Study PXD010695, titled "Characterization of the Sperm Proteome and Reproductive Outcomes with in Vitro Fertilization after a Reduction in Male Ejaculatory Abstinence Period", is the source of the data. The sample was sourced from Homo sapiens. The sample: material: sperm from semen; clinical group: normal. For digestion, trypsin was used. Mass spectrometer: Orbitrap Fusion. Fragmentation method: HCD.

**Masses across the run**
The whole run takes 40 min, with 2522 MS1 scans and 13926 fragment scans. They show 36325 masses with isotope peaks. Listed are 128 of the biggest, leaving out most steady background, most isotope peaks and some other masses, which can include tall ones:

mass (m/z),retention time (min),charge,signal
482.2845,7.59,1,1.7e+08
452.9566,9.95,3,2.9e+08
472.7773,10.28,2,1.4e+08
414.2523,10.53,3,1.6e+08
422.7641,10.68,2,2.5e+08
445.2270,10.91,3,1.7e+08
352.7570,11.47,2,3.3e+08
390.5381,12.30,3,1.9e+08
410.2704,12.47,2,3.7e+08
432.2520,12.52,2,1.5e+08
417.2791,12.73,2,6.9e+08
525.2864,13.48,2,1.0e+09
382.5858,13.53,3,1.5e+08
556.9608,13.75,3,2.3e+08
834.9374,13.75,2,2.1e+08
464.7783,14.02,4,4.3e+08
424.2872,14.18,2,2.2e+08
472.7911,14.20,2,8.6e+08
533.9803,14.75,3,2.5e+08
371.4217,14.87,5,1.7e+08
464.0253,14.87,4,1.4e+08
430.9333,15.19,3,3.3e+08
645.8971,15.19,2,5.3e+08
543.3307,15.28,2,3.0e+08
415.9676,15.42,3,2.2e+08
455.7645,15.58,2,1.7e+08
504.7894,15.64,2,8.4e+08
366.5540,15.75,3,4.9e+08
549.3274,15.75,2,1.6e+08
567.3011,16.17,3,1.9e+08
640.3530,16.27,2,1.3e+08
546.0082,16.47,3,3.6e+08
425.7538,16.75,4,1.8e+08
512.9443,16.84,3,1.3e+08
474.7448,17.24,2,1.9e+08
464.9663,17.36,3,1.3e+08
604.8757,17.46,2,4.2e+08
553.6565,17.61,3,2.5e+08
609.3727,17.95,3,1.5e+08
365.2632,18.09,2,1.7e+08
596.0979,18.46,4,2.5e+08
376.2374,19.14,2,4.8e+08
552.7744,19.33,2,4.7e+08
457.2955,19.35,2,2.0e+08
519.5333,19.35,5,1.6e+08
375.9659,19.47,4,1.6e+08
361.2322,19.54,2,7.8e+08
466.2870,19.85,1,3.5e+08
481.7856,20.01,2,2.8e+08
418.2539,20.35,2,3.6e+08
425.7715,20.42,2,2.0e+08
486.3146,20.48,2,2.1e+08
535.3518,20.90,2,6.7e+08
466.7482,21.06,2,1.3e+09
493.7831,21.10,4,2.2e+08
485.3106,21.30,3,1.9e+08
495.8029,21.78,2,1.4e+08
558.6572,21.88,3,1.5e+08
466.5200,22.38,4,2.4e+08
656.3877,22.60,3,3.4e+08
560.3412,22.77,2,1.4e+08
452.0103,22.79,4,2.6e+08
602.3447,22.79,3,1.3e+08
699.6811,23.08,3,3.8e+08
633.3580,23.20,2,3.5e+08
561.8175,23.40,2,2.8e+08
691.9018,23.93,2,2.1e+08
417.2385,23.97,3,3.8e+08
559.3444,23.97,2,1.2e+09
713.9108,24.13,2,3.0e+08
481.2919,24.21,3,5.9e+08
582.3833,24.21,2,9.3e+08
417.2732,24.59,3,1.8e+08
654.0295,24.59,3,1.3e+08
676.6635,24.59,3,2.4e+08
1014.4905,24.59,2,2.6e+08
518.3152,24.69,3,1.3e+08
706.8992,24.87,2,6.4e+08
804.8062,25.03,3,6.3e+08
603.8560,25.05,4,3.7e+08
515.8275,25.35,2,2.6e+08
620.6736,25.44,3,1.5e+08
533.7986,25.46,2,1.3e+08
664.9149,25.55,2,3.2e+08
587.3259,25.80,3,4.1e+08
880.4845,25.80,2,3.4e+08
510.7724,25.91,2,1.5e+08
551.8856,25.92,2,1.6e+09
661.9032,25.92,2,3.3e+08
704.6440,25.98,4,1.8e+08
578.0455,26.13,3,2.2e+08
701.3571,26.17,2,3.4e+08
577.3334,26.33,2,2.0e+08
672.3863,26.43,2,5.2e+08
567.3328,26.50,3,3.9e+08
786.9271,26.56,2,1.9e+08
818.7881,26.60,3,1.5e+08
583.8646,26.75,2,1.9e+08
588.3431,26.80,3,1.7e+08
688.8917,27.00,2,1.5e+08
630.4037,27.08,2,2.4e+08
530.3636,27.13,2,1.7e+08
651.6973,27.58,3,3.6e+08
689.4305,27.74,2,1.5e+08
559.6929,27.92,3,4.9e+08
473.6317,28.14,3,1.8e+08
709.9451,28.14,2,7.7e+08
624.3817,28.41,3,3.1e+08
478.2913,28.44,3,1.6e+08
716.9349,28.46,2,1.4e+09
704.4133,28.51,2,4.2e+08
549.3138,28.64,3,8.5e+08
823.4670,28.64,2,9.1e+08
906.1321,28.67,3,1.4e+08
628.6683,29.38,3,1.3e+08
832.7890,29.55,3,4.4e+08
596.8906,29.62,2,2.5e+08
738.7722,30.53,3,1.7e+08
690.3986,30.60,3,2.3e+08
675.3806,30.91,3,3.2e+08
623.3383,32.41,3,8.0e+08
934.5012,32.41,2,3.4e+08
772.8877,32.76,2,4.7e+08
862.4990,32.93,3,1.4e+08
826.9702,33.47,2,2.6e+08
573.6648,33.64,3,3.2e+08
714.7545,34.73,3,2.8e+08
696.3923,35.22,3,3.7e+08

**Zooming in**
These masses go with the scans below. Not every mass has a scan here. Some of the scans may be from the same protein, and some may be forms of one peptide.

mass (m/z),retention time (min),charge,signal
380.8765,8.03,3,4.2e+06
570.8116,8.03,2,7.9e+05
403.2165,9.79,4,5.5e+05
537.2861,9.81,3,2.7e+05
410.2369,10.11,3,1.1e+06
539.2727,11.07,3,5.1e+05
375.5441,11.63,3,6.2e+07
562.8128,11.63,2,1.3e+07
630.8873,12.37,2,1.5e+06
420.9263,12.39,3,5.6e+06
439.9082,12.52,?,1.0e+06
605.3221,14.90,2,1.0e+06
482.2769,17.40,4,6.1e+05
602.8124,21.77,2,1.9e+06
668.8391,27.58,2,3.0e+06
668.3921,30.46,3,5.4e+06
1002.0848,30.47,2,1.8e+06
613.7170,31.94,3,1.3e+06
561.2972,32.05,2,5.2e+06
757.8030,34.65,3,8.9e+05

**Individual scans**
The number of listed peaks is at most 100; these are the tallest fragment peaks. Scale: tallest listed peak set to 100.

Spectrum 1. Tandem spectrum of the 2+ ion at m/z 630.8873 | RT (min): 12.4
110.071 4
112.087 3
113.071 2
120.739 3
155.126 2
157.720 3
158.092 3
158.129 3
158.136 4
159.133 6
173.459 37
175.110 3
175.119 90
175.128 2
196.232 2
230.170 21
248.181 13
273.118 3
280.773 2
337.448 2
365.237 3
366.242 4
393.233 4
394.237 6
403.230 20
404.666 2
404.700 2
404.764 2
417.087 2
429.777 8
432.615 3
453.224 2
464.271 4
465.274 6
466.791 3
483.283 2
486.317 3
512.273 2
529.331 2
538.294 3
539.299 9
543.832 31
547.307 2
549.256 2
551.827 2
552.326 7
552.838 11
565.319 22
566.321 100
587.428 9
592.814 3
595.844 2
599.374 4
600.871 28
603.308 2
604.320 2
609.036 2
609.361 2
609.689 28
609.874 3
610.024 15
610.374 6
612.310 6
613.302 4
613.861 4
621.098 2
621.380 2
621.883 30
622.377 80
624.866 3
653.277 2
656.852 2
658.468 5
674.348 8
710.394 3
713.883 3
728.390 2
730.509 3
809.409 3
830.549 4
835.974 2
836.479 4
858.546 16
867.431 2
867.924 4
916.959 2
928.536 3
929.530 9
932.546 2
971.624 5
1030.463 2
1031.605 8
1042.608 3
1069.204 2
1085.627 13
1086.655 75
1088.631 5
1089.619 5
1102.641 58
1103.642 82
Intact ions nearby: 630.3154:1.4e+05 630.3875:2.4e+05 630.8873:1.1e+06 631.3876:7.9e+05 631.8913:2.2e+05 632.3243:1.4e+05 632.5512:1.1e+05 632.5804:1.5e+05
Suggested sequence: [TMT6plex]-K[TMT6plex]AAELDR - 0.80 / another sequence or form - 0.20
Fragment ions:
- immonium R-NH3, 112.087
- y1-NH3, 158.092
- y1, 175.119
- intact tag, 230.170
- y2-NH3, 273.118
- y3, 403.230
- b4++, 429.777
- b5++, 486.317
- b6++, 543.832
- b1, 587.428
- y5, 603.308
- prec-H2O++, 621.883
- prec-NH3++, 622.377
- b2, 658.468
- y6, 674.348
- a4, 830.549
- b4, 858.546
- b5, 971.624
- b6, 1086.655

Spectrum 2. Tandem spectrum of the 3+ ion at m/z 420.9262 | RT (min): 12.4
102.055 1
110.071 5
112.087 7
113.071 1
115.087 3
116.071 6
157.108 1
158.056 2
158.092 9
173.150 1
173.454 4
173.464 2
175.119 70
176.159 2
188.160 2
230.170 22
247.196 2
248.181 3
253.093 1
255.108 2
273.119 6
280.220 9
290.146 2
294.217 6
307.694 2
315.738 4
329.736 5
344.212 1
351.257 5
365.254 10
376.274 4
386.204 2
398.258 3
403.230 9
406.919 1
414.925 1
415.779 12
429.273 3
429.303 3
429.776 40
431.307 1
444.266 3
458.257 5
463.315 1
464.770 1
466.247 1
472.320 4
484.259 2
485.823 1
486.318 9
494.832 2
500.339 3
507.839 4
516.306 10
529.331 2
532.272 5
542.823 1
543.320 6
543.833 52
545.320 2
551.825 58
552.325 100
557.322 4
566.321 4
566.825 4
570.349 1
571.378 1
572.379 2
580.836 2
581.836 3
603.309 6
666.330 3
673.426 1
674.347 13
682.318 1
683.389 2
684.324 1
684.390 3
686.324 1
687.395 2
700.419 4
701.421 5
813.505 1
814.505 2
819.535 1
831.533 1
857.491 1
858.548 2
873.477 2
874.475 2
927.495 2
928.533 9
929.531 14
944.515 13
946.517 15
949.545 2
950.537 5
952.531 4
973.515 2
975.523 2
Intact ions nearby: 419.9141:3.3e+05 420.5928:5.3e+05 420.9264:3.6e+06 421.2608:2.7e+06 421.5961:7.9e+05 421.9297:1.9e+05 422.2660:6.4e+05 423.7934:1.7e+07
Suggested sequence: [TMT6plex]-K[TMT6plex]AAELDR - 0.99
Fragment ions:
- immonium E, 102.055
- immonium R-NH3, 112.087
- y1-H2O, 157.108
- y1-NH3, 158.092
- y1, 175.119
- intact tag, 230.170
- y2-NH3, 273.119
- y2, 290.146
- b1++, 294.217
- b2++, 329.736
- b3++, 365.254
- y3-NH3, 386.204
- y3, 403.230
- prec-H2O+++, 414.925
- b4++, 429.776
- b5++, 486.318
- y4, 532.272
- b6++, 543.833
- y5, 603.309
- y6, 674.347
- b4, 858.548

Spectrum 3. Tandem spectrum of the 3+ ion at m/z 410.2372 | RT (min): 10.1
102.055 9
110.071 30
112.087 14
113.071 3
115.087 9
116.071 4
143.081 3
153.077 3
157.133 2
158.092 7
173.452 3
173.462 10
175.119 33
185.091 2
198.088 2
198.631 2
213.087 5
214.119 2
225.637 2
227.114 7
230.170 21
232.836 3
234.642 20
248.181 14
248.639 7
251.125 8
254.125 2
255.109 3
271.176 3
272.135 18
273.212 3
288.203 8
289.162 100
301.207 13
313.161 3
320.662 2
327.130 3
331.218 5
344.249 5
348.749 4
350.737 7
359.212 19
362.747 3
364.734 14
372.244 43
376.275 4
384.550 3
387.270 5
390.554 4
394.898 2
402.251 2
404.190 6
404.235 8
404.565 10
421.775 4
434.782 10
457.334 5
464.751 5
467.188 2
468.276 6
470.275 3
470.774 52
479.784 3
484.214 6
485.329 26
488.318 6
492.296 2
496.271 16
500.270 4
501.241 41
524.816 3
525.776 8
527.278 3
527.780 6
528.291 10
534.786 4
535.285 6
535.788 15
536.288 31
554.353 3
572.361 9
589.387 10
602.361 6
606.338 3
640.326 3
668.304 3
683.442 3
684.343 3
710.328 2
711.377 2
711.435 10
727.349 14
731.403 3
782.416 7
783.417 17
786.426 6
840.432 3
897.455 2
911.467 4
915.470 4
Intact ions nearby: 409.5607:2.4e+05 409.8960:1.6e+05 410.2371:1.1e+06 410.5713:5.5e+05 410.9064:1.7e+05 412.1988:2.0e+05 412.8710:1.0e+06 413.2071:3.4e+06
Suggested sequence: [TMT6plex]-AALSRPDNR - 0.99
Fragment ions:
- immonium R-NH3, 112.087
- y1-NH3, 158.092
- y1, 175.119
- internal PD-CO, 185.091
- internal PD, 213.087
- intact tag, 230.170
- y4++, 251.125
- y2-NH3, 272.135
- a1, 273.212
- y2, 289.162
- b1, 301.207
- y5-NH3++, 320.662
- internal PDN, 327.130
- a2, 344.249
- b5++, 364.734
- b2, 372.244
- y3, 404.190
- prec-H2O+++, 404.235
- prec-NH3+++, 404.565
- a3, 457.334
- y8++, 464.751
- b7++, 470.774
- y4-NH3, 484.214
- b3, 485.329
- y4, 501.241
- b4-H2O, 554.353
- b4, 572.361
- b5-NH3, 711.435
- y6-NH3, 727.349
- y7-NH3, 840.432
- y8-NH3, 911.467

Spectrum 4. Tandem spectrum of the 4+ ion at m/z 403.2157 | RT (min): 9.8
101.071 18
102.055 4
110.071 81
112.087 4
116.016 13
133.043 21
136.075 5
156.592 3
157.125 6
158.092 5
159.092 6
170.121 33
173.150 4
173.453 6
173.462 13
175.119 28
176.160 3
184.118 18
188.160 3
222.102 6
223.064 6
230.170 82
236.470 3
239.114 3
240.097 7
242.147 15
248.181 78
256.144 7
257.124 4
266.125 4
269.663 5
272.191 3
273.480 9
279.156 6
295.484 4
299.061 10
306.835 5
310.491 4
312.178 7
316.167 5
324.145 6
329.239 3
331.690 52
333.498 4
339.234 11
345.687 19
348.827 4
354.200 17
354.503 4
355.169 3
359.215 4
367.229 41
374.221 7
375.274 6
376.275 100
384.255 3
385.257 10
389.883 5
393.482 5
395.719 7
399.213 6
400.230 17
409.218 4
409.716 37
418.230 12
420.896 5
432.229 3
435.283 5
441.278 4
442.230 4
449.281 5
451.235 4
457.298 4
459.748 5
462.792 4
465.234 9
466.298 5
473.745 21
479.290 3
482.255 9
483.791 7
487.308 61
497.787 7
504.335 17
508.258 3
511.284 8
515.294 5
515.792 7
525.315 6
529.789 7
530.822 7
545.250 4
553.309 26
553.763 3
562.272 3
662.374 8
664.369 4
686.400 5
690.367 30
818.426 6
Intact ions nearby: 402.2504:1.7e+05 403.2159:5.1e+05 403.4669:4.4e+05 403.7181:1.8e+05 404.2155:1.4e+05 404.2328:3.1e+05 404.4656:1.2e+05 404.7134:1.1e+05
Suggested sequence: [TMT6plex]-HWHQQC[Carbamidomethyl]QK[TMT6plex] - 0.99
Fragment ions:
- immonium Q, 101.071
- immonium H, 110.071
- immonium C(cam), 133.043
- immonium W, 159.092
- b1++, 184.118
- intact tag, 230.170
- internal QQ, 257.124
- internal HQ, 266.125
- b4+++, 273.480
- b5+++, 316.167
- internal WH, 324.145
- a1, 339.234
- b3++, 345.687
- b1, 367.229
- y1, 376.275
- b4++, 409.716
- b5-NH3++, 465.234
- b5++, 473.745
- y2-NH3, 487.308
- y2, 504.335
- a2, 525.315
- b6-NH3++, 545.250
- b2, 553.309
- b6++, 553.763
- a3, 662.374
- y3, 664.369
- b3, 690.367
- b4, 818.426

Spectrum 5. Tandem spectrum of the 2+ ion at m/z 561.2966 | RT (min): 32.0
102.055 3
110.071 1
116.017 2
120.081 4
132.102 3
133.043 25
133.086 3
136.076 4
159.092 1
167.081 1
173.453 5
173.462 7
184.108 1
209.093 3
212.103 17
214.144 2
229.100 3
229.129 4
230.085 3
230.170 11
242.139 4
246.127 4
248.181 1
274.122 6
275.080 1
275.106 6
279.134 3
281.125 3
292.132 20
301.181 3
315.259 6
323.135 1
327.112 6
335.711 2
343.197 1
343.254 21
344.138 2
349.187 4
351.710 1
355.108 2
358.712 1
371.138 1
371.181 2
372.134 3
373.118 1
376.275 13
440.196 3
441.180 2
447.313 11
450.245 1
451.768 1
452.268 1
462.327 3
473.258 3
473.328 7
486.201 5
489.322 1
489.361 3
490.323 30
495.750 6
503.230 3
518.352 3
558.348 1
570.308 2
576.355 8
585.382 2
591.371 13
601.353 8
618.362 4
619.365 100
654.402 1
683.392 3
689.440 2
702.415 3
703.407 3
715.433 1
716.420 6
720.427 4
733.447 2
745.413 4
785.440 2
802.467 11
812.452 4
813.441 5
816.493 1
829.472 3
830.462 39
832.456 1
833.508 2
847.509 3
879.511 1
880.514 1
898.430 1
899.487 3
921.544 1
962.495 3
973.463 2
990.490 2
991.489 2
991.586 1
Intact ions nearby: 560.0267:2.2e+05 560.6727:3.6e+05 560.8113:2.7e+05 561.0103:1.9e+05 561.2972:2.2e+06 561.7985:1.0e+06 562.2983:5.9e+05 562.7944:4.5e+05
Suggested sequence: [TMT6plex]-IFEPNC[Carbamidomethyl]L - 0.99
Fragment ions:
- immonium E, 102.055
- immonium F, 120.081
- y1, 132.102
- immonium C(cam), 133.043
- internal PN-CO, 184.108
- internal PN, 212.103
- intact tag, 230.170
- y2-H2O, 274.122
- internal NC[Carbamidomethyl], 275.080
- y2, 292.132
- a1, 315.259
- b1, 343.254
- internal PNC[Carbamidomethyl], 372.134
- a2, 462.327
- y4-NH3, 486.201
- b2, 490.323
- y4, 503.230
- a3, 591.371
- b3-H2O, 601.353
- b3, 619.365
- b4, 716.420
- a5, 802.467
- b5-H2O, 812.452
- b5-NH3, 813.441
- b5, 830.462
- a6, 962.495
- b6-NH3, 973.463
- b6, 990.490
- b6 isotope, 991.489

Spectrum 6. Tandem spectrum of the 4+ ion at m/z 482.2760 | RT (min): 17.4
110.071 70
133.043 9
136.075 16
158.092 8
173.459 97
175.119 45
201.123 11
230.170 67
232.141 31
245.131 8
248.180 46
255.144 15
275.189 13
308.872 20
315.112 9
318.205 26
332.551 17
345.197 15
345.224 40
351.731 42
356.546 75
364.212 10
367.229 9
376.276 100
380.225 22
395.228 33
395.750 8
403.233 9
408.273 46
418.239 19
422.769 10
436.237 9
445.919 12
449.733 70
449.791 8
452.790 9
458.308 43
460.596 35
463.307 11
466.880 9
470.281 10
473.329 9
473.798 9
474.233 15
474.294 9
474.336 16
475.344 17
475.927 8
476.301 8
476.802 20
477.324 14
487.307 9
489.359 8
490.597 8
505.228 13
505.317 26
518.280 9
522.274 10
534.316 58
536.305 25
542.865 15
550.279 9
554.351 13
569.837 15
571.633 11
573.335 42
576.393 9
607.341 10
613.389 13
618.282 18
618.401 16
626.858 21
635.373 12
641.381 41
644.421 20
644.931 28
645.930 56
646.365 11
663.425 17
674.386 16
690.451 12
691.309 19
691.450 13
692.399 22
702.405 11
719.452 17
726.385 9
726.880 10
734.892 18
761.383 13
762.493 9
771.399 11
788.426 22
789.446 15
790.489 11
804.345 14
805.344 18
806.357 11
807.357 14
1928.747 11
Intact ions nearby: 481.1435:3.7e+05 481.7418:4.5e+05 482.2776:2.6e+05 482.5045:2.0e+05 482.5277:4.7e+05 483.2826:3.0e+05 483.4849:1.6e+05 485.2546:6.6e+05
Suggested sequence: [TMT6plex]-K[TMT6plex]DLHDANTDLIGR - 0.98
Fragment ions:
- immonium H, 110.071
- y1-NH3, 158.092
- y1, 175.119
- intact tag, 230.170
- y2, 232.141
- b4+++, 318.205
- y3, 345.224
- b2++, 351.731
- b5+++, 356.546
- b6+++, 380.225
- b3++, 408.273
- b7+++, 418.239
- y4, 458.308
- b4++, 476.802
- b5++, 534.316
- b6++, 569.837
- y5, 573.335
- b7++, 626.858
- y6, 674.386
- b9-NH3++, 726.385
- b9-NH3++ isotope, 726.880
- b9++, 734.892
- y7-NH3, 771.399
- y7, 788.426

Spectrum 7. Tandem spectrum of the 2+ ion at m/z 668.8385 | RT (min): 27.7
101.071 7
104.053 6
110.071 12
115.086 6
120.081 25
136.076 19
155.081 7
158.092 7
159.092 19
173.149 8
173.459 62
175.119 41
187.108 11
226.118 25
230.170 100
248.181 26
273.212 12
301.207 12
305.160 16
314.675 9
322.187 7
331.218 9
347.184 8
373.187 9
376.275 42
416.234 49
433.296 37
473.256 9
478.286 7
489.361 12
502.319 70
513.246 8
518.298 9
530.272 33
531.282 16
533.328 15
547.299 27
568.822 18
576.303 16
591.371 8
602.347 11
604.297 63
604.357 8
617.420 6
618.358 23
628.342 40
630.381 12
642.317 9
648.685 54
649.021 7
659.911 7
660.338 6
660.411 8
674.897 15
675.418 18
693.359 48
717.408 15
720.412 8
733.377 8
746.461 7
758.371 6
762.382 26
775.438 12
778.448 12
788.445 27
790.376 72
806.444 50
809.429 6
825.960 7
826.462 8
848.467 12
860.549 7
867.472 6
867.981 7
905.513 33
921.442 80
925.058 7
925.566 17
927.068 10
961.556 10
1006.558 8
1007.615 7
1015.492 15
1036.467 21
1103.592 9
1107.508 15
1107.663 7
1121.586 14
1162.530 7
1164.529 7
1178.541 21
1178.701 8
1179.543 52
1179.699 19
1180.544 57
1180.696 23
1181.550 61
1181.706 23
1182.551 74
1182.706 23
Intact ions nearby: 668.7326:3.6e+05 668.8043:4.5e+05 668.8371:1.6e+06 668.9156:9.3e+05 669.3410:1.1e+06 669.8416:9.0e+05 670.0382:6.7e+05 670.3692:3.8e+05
Suggested sequence: [TMT6plex]-ADGMWPQFR - 0.99
Fragment ions:
- immonium Q, 101.071
- immonium M, 104.053
- immonium F, 120.081
- y1-NH3, 158.092
- immonium W, 159.092
- y1, 175.119
- intact tag, 230.170
- a1, 273.212
- b1, 301.207
- y2-NH3, 305.160
- y2, 322.187
- internal PQF, 373.187
- b2, 416.234
- b3, 473.256
- y4-NH3, 530.272
- y4, 547.299
- a4, 576.303
- b4, 604.297
- y5, 733.377
- a5, 762.382
- b5, 790.376
- y7, 921.442
- b7, 1015.492
- y8, 1036.467
Another precursor seems to contribute: [TMT6plex]-TFLEQIK[TMT6plex] (2+, m/z 668.92): y1 376.275, b2 478.286, y2 489.361, b3 591.371, y3 617.420, b4 720.412, y4 746.461, b5 848.467, b6 961.556

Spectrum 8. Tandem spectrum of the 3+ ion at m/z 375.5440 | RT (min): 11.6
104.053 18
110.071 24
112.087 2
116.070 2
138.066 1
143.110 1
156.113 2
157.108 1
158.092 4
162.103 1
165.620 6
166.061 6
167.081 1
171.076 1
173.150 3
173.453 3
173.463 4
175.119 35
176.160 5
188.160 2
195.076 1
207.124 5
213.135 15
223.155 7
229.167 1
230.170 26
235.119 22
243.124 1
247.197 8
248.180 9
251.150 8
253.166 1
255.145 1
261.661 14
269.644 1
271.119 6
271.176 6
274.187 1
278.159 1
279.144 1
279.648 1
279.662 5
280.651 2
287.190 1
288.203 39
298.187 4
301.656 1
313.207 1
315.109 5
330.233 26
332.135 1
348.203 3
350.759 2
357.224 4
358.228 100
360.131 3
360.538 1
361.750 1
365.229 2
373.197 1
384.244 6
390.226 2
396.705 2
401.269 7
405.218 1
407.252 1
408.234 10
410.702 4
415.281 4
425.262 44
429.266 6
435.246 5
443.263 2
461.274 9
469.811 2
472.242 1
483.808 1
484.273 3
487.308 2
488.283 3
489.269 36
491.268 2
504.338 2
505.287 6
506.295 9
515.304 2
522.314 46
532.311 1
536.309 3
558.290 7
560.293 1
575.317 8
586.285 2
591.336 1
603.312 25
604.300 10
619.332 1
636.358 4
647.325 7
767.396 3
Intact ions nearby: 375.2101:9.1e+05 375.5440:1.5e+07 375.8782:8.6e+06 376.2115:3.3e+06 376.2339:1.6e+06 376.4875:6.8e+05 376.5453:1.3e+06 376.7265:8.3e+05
Suggested sequence: [TMT6plex]-QMNPHIR - 0.99
Fragment ions:
- immonium M, 104.053
- immonium H, 110.071
- immonium R-NH3, 112.087
- y1-H2O, 157.108
- y1-NH3, 158.092
- y1, 175.119
- internal PH-CO, 207.124
- y3++, 213.135
- internal HI-CO, 223.155
- intact tag, 230.170
- internal PH, 235.119
- internal HI, 251.150
- y4++, 261.661
- y2-NH3, 271.176
- y2, 288.203
- a1, 330.233
- internal PHI, 348.203
- b1, 358.228
- y3-H2O, 407.252
- y3-NH3, 408.234
- b5-NH3++, 410.702
- y3, 425.262
- a2, 461.274
- b2-NH3, 472.242
- b2, 489.269
- y4-NH3, 505.287
- y4, 522.314
- a3, 575.317
- b3-NH3, 586.285
- b3, 603.312
- y5-NH3, 619.332
- y5, 636.358
- y6, 767.396

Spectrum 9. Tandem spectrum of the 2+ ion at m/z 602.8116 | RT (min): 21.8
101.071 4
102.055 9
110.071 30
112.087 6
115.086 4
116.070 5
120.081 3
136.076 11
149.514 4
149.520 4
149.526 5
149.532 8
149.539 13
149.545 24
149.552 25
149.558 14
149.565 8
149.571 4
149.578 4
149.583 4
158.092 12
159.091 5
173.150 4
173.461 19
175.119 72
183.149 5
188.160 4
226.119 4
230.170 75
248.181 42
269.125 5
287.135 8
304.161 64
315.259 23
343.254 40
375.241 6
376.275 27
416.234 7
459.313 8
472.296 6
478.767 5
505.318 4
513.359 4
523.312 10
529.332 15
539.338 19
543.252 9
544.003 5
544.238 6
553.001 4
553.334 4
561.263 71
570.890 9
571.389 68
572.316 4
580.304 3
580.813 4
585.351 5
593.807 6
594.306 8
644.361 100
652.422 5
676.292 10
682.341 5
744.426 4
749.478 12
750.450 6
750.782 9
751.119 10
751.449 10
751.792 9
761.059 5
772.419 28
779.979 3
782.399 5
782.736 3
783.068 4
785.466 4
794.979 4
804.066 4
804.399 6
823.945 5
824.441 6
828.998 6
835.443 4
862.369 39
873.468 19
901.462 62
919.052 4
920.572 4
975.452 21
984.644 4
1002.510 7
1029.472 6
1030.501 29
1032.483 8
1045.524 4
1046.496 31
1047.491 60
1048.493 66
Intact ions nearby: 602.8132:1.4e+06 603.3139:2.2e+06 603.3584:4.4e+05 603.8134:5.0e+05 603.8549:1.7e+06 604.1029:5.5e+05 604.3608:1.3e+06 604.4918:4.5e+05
Suggested sequence: [TMT6plex]-LWDQEER - 0.99
Fragment ions:
- immonium Q, 101.071
- immonium E, 102.055
- immonium R-NH3, 112.087
- y1-NH3, 158.092
- immonium W, 159.091
- y1, 175.119
- intact tag, 230.170
- y2-NH3, 287.135
- y2, 304.161
- a1, 315.259
- b1, 343.254
- b2, 529.332
- y4-H2O, 543.252
- y4-NH3, 544.238
- y4, 561.263
- prec-H2O++, 593.807
- prec-H2O++ isotope, 594.306
- b3, 644.361
- y5, 676.292
- a4, 744.426
- b4, 772.419
- y6, 862.369
- a5, 873.468
- b5, 901.462
- a6, 1002.510
- b6, 1030.501

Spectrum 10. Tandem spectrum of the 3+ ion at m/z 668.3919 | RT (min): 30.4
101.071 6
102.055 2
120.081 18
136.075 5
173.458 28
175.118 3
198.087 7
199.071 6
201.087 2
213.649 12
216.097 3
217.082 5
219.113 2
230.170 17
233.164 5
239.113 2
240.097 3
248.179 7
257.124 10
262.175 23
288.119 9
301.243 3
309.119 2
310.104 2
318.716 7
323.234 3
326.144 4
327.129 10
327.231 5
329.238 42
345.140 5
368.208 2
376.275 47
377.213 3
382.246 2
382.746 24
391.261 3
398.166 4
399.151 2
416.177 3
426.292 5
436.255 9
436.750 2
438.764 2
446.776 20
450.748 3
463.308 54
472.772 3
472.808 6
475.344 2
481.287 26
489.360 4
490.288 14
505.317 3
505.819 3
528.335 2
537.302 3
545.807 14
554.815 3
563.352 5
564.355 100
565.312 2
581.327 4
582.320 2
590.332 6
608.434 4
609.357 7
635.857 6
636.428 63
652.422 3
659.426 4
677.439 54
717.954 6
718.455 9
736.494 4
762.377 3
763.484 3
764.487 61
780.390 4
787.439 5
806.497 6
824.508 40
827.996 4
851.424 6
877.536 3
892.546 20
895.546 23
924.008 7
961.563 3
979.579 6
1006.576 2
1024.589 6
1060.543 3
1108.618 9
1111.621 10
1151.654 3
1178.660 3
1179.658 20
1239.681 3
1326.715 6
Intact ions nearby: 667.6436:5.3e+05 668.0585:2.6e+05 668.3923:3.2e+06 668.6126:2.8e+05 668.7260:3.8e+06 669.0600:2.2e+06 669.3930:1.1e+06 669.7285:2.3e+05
Suggested sequence: [TMT6plex]-VPPLQQSEAFLTSK[TMT6plex] - 0.99
Fragment ions:
- immonium Q, 101.071
- immonium E, 102.055
- immonium F, 120.081
- internal QS-H2O, 198.087
- internal SE-H2O, 199.071
- internal EA, 201.087
- internal QS, 216.097
- internal SE, 217.082
- internal AF, 219.113
- intact tag, 230.170
- internal QQ, 257.124
- internal SEA, 288.119
- a1, 301.243
- internal QSE-H2O, 327.129
- b1, 329.238
- internal QSE, 345.140
- y1, 376.275
- internal QSEA, 416.177
- b2, 426.292
- internal PPLQ, 436.255
- y2, 463.308
- y3, 564.355
- a4, 608.434
- b4, 636.428
- y4-H2O, 659.426
- y4, 677.439
- a5, 736.494
- b5, 764.487
- y5-H2O, 806.497
- y5, 824.508
- y6-H2O, 877.536
- b6, 892.546
- y6, 895.546
- b7-H2O, 961.563
- b7, 979.579
- y7-H2O, 1006.576
- y7, 1024.589
- b8, 1108.618
- y8, 1111.621
- b9, 1179.658
- y9, 1239.681
- b10, 1326.715

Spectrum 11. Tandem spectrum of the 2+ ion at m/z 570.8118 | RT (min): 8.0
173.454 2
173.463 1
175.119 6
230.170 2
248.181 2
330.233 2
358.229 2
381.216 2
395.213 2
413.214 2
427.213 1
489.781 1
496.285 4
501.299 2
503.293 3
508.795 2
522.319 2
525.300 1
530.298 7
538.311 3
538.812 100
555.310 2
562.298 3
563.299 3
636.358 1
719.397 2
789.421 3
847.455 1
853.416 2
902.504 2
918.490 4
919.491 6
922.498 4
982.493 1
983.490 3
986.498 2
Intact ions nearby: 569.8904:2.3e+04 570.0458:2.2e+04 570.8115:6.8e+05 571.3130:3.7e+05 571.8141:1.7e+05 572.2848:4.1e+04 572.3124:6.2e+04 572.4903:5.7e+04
Relative to scan 8, this peptide measures about 16.00 Da heavier. Shared peaks include scan 8's b1, y1, y4 and y5.
Suggested sequence: [TMT6plex]-QM[Oxidation]NPHIR - 0.90
Fragment ions:
- y1, 175.119
- intact tag, 230.170
- a1, 330.233
- b1, 358.229
- b5++, 427.213
- y4, 522.319
- prec-CH4SO++, 538.812
- b3-CH4SO, 555.310
- prec-NH3++, 562.298
- y5, 636.358
- y6-CH4SO, 719.397
- b5-CH4SO, 789.421
- b5, 853.416
- b6-CH4SO, 902.504

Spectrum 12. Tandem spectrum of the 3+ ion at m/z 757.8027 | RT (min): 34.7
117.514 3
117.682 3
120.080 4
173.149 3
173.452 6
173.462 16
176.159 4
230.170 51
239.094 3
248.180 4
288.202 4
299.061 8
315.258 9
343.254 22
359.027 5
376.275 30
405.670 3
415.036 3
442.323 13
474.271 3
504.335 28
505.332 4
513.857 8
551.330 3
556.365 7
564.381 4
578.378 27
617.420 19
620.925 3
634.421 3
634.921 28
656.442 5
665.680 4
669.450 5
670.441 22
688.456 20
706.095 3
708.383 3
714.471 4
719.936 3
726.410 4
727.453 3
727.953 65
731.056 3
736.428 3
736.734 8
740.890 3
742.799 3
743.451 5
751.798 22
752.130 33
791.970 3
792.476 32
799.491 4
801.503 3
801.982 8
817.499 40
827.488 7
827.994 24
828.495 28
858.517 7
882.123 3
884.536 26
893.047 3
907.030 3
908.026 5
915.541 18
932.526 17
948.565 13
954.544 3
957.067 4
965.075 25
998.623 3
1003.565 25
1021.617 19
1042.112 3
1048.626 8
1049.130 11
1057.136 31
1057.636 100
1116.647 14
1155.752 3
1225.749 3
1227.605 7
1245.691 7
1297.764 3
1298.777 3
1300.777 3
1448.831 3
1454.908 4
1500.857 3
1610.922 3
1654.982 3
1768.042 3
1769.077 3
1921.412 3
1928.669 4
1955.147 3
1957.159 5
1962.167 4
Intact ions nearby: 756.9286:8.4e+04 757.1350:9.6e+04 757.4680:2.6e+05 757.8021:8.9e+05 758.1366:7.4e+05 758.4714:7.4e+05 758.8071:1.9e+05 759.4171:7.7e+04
Suggested sequence: [TMT6plex]-LVNLK[TMT6plex]ELADEALQK[TMT6plex] - 0.99
Fragment ions:
- intact tag, 230.170
- a1, 315.258
- b1, 343.254
- y1, 376.275
- b2, 442.323
- y2, 504.335
- b5++, 513.857
- b3, 556.365
- b6++, 578.378
- y3, 617.420
- b7++, 634.921
- b4, 669.450
- b8++, 670.441
- y4, 688.456
- b9++, 727.953
- prec-H2O+++, 751.798
- prec-NH3+++, 752.130
- b10++, 792.476
- y5-H2O, 799.491
- y10++, 801.982
- y5, 817.499
- b11++, 827.994
- b11++ isotope, 828.495
- y11++, 858.517
- b12++, 884.536
- y12-NH3++, 907.030
- y12++, 915.541
- y6, 932.526
- b13++, 948.565
- y13++, 965.075
- y7, 1003.565
- y8, 1116.647
- b6, 1155.752
- y9, 1245.691
- b9, 1454.908
- b11, 1654.982

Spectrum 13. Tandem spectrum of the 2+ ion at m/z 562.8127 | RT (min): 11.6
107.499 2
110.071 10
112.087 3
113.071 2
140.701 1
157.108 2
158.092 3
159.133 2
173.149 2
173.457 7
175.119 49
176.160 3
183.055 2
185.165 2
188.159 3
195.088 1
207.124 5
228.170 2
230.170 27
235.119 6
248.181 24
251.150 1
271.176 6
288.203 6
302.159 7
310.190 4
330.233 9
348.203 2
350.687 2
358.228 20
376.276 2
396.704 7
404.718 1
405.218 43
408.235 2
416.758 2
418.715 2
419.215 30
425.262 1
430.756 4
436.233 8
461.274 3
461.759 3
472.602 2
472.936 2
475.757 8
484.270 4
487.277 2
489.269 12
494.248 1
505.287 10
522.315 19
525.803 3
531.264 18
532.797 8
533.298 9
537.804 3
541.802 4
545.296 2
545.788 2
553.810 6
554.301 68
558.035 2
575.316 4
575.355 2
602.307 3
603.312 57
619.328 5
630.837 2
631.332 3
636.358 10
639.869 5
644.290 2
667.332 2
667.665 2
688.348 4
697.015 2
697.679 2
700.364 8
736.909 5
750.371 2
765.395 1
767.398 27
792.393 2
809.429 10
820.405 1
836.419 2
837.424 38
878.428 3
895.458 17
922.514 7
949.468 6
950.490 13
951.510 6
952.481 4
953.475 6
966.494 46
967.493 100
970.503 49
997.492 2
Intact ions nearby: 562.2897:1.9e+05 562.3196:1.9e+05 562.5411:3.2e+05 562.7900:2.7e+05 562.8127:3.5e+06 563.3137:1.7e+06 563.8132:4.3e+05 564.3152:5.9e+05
The same neutral mass as scan 8, at another charge and at about the same time. Shared peaks include scan 8's b2, b3, y1, y2, y3, y4, y5 and y6.
Suggested sequence: [TMT6plex]-QMNPHIR - 0.99
Fragment ions:
- immonium H, 110.071
- immonium R-NH3, 112.087
- y1-H2O, 157.108
- y1-NH3, 158.092
- y1, 175.119
- internal PH-CO, 207.124
- intact tag, 230.170
- internal PH, 235.119
- internal HI, 251.150
- y2-NH3, 271.176
- y2, 288.203
- a1, 330.233
- internal PHI, 348.203
- b1, 358.228
- y3-NH3, 408.235
- b5++, 419.215
- y3, 425.262
- a2, 461.274
- b6++, 475.757
- b2, 489.269
- y4-NH3, 505.287
- y4, 522.315
- prec-H2O++, 553.810
- prec-NH3++, 554.301
- a3, 575.316
- b3, 603.312
- y5-NH3, 619.328
- y5, 636.358
- b4, 700.364
- y6-NH3, 750.371
- y6, 767.398
- a5, 809.429
- b5, 837.424

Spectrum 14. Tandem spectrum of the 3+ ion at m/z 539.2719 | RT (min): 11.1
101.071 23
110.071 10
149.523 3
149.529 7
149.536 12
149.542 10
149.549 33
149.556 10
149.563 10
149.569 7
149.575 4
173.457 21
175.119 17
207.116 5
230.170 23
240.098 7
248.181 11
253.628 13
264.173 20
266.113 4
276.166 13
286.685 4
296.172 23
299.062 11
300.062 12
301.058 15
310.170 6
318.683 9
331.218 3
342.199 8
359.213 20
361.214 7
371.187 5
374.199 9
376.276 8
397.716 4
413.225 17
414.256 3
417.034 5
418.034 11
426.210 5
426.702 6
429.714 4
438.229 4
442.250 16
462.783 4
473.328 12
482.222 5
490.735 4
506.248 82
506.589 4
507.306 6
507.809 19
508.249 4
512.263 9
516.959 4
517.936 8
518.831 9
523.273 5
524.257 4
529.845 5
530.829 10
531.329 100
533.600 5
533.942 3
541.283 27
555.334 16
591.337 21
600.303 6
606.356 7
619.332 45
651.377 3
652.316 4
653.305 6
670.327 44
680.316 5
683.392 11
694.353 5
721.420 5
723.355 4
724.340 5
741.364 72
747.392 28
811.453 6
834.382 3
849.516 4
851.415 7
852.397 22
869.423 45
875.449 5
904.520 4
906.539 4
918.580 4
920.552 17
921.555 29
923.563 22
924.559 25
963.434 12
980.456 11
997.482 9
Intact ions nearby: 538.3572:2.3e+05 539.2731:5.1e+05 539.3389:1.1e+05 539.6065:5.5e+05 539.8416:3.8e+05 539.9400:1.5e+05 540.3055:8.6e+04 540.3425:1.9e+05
Suggested sequence: [TMT6plex]-EM[Oxidation]IQQAEQHTR - 0.90
Fragment ions:
- immonium Q, 101.071
- immonium H, 110.071
- y1, 175.119
- y3++, 207.116
- intact tag, 230.170
- y2, 276.166
- a1, 331.218
- b1, 359.213
- y6++, 371.187
- y3, 413.225
- y7-H2O++, 426.210
- y7-NH3++, 426.702
- b2-CH4SO, 442.250
- y8-NH3++, 490.735
- b2, 506.248
- y4-H2O, 523.273
- y4-NH3, 524.257
- prec-NH3+++, 533.600
- y4, 541.283
- b3-CH4SO, 555.334
- a3, 591.337
- b3, 619.332
- y5-H2O, 652.316
- y5-NH3, 653.305
- y5, 670.327
- b4-CH4SO, 683.392
- y6-H2O, 723.355
- y6-NH3, 724.340
- y6, 741.364
- b4, 747.392
- b5-CH4SO, 811.453
- y7-H2O, 851.415
- y7-NH3, 852.397
- y7, 869.423
- b5, 875.449
- y8-NH3, 980.456
- y8, 997.482

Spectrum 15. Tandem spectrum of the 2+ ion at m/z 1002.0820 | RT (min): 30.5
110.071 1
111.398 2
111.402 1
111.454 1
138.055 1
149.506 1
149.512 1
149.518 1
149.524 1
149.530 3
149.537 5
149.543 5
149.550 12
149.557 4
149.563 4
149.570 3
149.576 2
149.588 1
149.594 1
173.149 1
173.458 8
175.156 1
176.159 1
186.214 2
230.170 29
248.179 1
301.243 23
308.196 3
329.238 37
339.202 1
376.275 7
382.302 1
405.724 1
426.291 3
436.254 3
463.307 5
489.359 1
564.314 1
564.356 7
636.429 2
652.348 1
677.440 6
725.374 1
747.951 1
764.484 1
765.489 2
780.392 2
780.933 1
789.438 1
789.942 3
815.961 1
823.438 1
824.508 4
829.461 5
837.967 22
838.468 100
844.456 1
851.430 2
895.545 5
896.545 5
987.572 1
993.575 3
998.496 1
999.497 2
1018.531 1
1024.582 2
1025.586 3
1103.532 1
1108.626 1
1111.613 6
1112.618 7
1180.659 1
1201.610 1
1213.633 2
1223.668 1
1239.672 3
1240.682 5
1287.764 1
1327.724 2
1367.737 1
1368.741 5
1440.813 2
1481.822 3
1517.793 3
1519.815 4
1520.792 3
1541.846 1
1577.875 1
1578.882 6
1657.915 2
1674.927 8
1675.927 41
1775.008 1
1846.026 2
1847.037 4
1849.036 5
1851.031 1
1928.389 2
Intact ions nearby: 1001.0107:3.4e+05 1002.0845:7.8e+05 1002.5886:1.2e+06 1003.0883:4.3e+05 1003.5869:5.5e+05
Same neutral mass as scan 10, at another charge and at about the same time. The peaks in common include scan 10's y2, y3, y4, y5, y6, y7, y8 and y9.
Suggested sequence: [TMT6plex]-VPPLQQSEAFLTSK[TMT6plex] - 0.99
Fragment ions:
- intact tag, 230.170
- a1, 301.243
- internal PPL, 308.196
- b1, 329.238
- internal PLQ, 339.202
- y1, 376.275
- b2, 426.291
- internal PPLQ, 436.254
- y2, 463.307
- internal PPLQQ, 564.314
- y3, 564.356
- b4, 636.429
- y4, 677.440
- b5, 764.484
- y12-NH3++, 780.933
- y12++, 789.438
- y5, 824.508
- y13-NH3++, 829.461
- y13++, 837.967
- y6, 895.545
- y6 isotope, 896.545
- prec-NH3++, 993.575
- y7, 1024.582
- b8, 1108.626
- y8, 1111.613
- y8 isotope, 1112.618
- y9, 1239.672
- y10, 1367.737
- y12, 1577.875
- y13-NH3, 1657.915
- y13, 1674.927

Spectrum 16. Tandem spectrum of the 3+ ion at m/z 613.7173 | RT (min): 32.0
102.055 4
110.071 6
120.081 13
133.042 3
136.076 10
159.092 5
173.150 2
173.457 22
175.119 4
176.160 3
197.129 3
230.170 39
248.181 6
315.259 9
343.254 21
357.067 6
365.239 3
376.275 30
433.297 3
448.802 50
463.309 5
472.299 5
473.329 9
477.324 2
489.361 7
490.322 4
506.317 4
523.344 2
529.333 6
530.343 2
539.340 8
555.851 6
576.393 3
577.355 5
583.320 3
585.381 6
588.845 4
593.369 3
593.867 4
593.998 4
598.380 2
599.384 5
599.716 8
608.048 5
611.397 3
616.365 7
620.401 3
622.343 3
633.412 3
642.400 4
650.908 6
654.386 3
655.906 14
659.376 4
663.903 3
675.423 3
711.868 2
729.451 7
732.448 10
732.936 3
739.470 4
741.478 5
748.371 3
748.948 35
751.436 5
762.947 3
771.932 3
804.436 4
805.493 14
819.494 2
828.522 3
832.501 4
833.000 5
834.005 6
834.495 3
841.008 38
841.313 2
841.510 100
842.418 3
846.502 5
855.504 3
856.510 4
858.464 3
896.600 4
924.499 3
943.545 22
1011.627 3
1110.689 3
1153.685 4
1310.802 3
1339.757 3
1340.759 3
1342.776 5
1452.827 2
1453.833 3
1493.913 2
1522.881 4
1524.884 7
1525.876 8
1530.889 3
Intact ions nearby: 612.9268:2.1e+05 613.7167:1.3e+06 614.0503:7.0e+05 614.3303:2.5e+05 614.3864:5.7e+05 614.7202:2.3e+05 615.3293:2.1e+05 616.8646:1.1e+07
Suggested sequence: [TMT6plex]-LWSIVDK[TMT6plex]YK[TMT6plex] - 0.99
Fragment ions:
- immonium Y, 136.076
- immonium W, 159.092
- intact tag, 230.170
- a1, 315.259
- b1, 343.254
- y1, 376.275
- y3++, 448.802
- y4++, 506.317
- b2, 529.333
- y2, 539.340
- y5++, 555.851
- prec-NH3+++, 608.048
- b3, 616.365
- b7-NH3++, 642.400
- b7++, 650.908
- y7++, 655.906
- b4, 729.451
- y8++, 748.948
- b5, 828.522
- y3, 896.600
- b6, 943.545
- y4, 1011.627
- y5, 1110.689
- y7, 1310.802

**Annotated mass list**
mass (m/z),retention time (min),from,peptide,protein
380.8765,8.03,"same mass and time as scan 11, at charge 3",[TMT6plex]-QM[Oxidation]NPHIR,UBA1
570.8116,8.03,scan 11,[TMT6plex]-QM[Oxidation]NPHIR,UBA1
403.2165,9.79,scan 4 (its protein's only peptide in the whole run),[TMT6plex]-HWHQQC[Carbamidomethyl]QK[TMT6plex],OAS2 (rests on one peptide)
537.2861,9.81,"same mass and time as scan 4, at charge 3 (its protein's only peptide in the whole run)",[TMT6plex]-HWHQQC[Carbamidomethyl]QK[TMT6plex],OAS2 (rests on one peptide)
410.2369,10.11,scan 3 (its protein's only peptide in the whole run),[TMT6plex]-AALSRPDNR,UBR3 (rests on one peptide)
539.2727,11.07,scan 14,[TMT6plex]-EM[Oxidation]IQQAEQHTR,CCDC27
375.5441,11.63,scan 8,[TMT6plex]-QMNPHIR,UBA1
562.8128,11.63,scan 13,[TMT6plex]-QMNPHIR,UBA1
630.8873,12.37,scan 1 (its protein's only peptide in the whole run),[TMT6plex]-K[TMT6plex]AAELDR (uncertain),"SCAMP1, if the peptide is right (rests on one peptide)"
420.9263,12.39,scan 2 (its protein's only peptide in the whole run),[TMT6plex]-K[TMT6plex]AAELDR,SCAMP1 (rests on one peptide)
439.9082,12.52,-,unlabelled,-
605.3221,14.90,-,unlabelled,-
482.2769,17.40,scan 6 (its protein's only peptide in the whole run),[TMT6plex]-K[TMT6plex]DLHDANTDLIGR,SLC16A1 (rests on one peptide)
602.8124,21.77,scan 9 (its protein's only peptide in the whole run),[TMT6plex]-LWDQEER,GOLGA6A (or a close relative) (rests on one peptide)
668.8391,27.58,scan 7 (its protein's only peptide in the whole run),[TMT6plex]-ADGMWPQFR,PRSS50 (rests on one peptide)
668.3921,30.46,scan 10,[TMT6plex]-VPPLQQSEAFLTSK[TMT6plex],CCDC27
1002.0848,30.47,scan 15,[TMT6plex]-VPPLQQSEAFLTSK[TMT6plex],CCDC27
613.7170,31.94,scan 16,[TMT6plex]-LWSIVDK[TMT6plex]YK[TMT6plex],ACSS2
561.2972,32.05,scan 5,[TMT6plex]-IFEPNC[Carbamidomethyl]L,GSTM4
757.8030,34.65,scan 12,[TMT6plex]-LVNLK[TMT6plex]ELADEALQK[TMT6plex],ACSS2

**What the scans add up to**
- Scans 10, 14 and 15: 2 peptides of Coiled-coil domain-containing protein 27 (CCDC27, Q2M243). These scans cover residues 562-572 and 636-649 of its 656 residues.
- Scans 12 and 16: 2 peptides of Acetyl-coenzyme A synthetase, cytoplasmic (ACSS2, Q9NR19). These scans cover residues 223-236 and 394-402 of its 701 residues.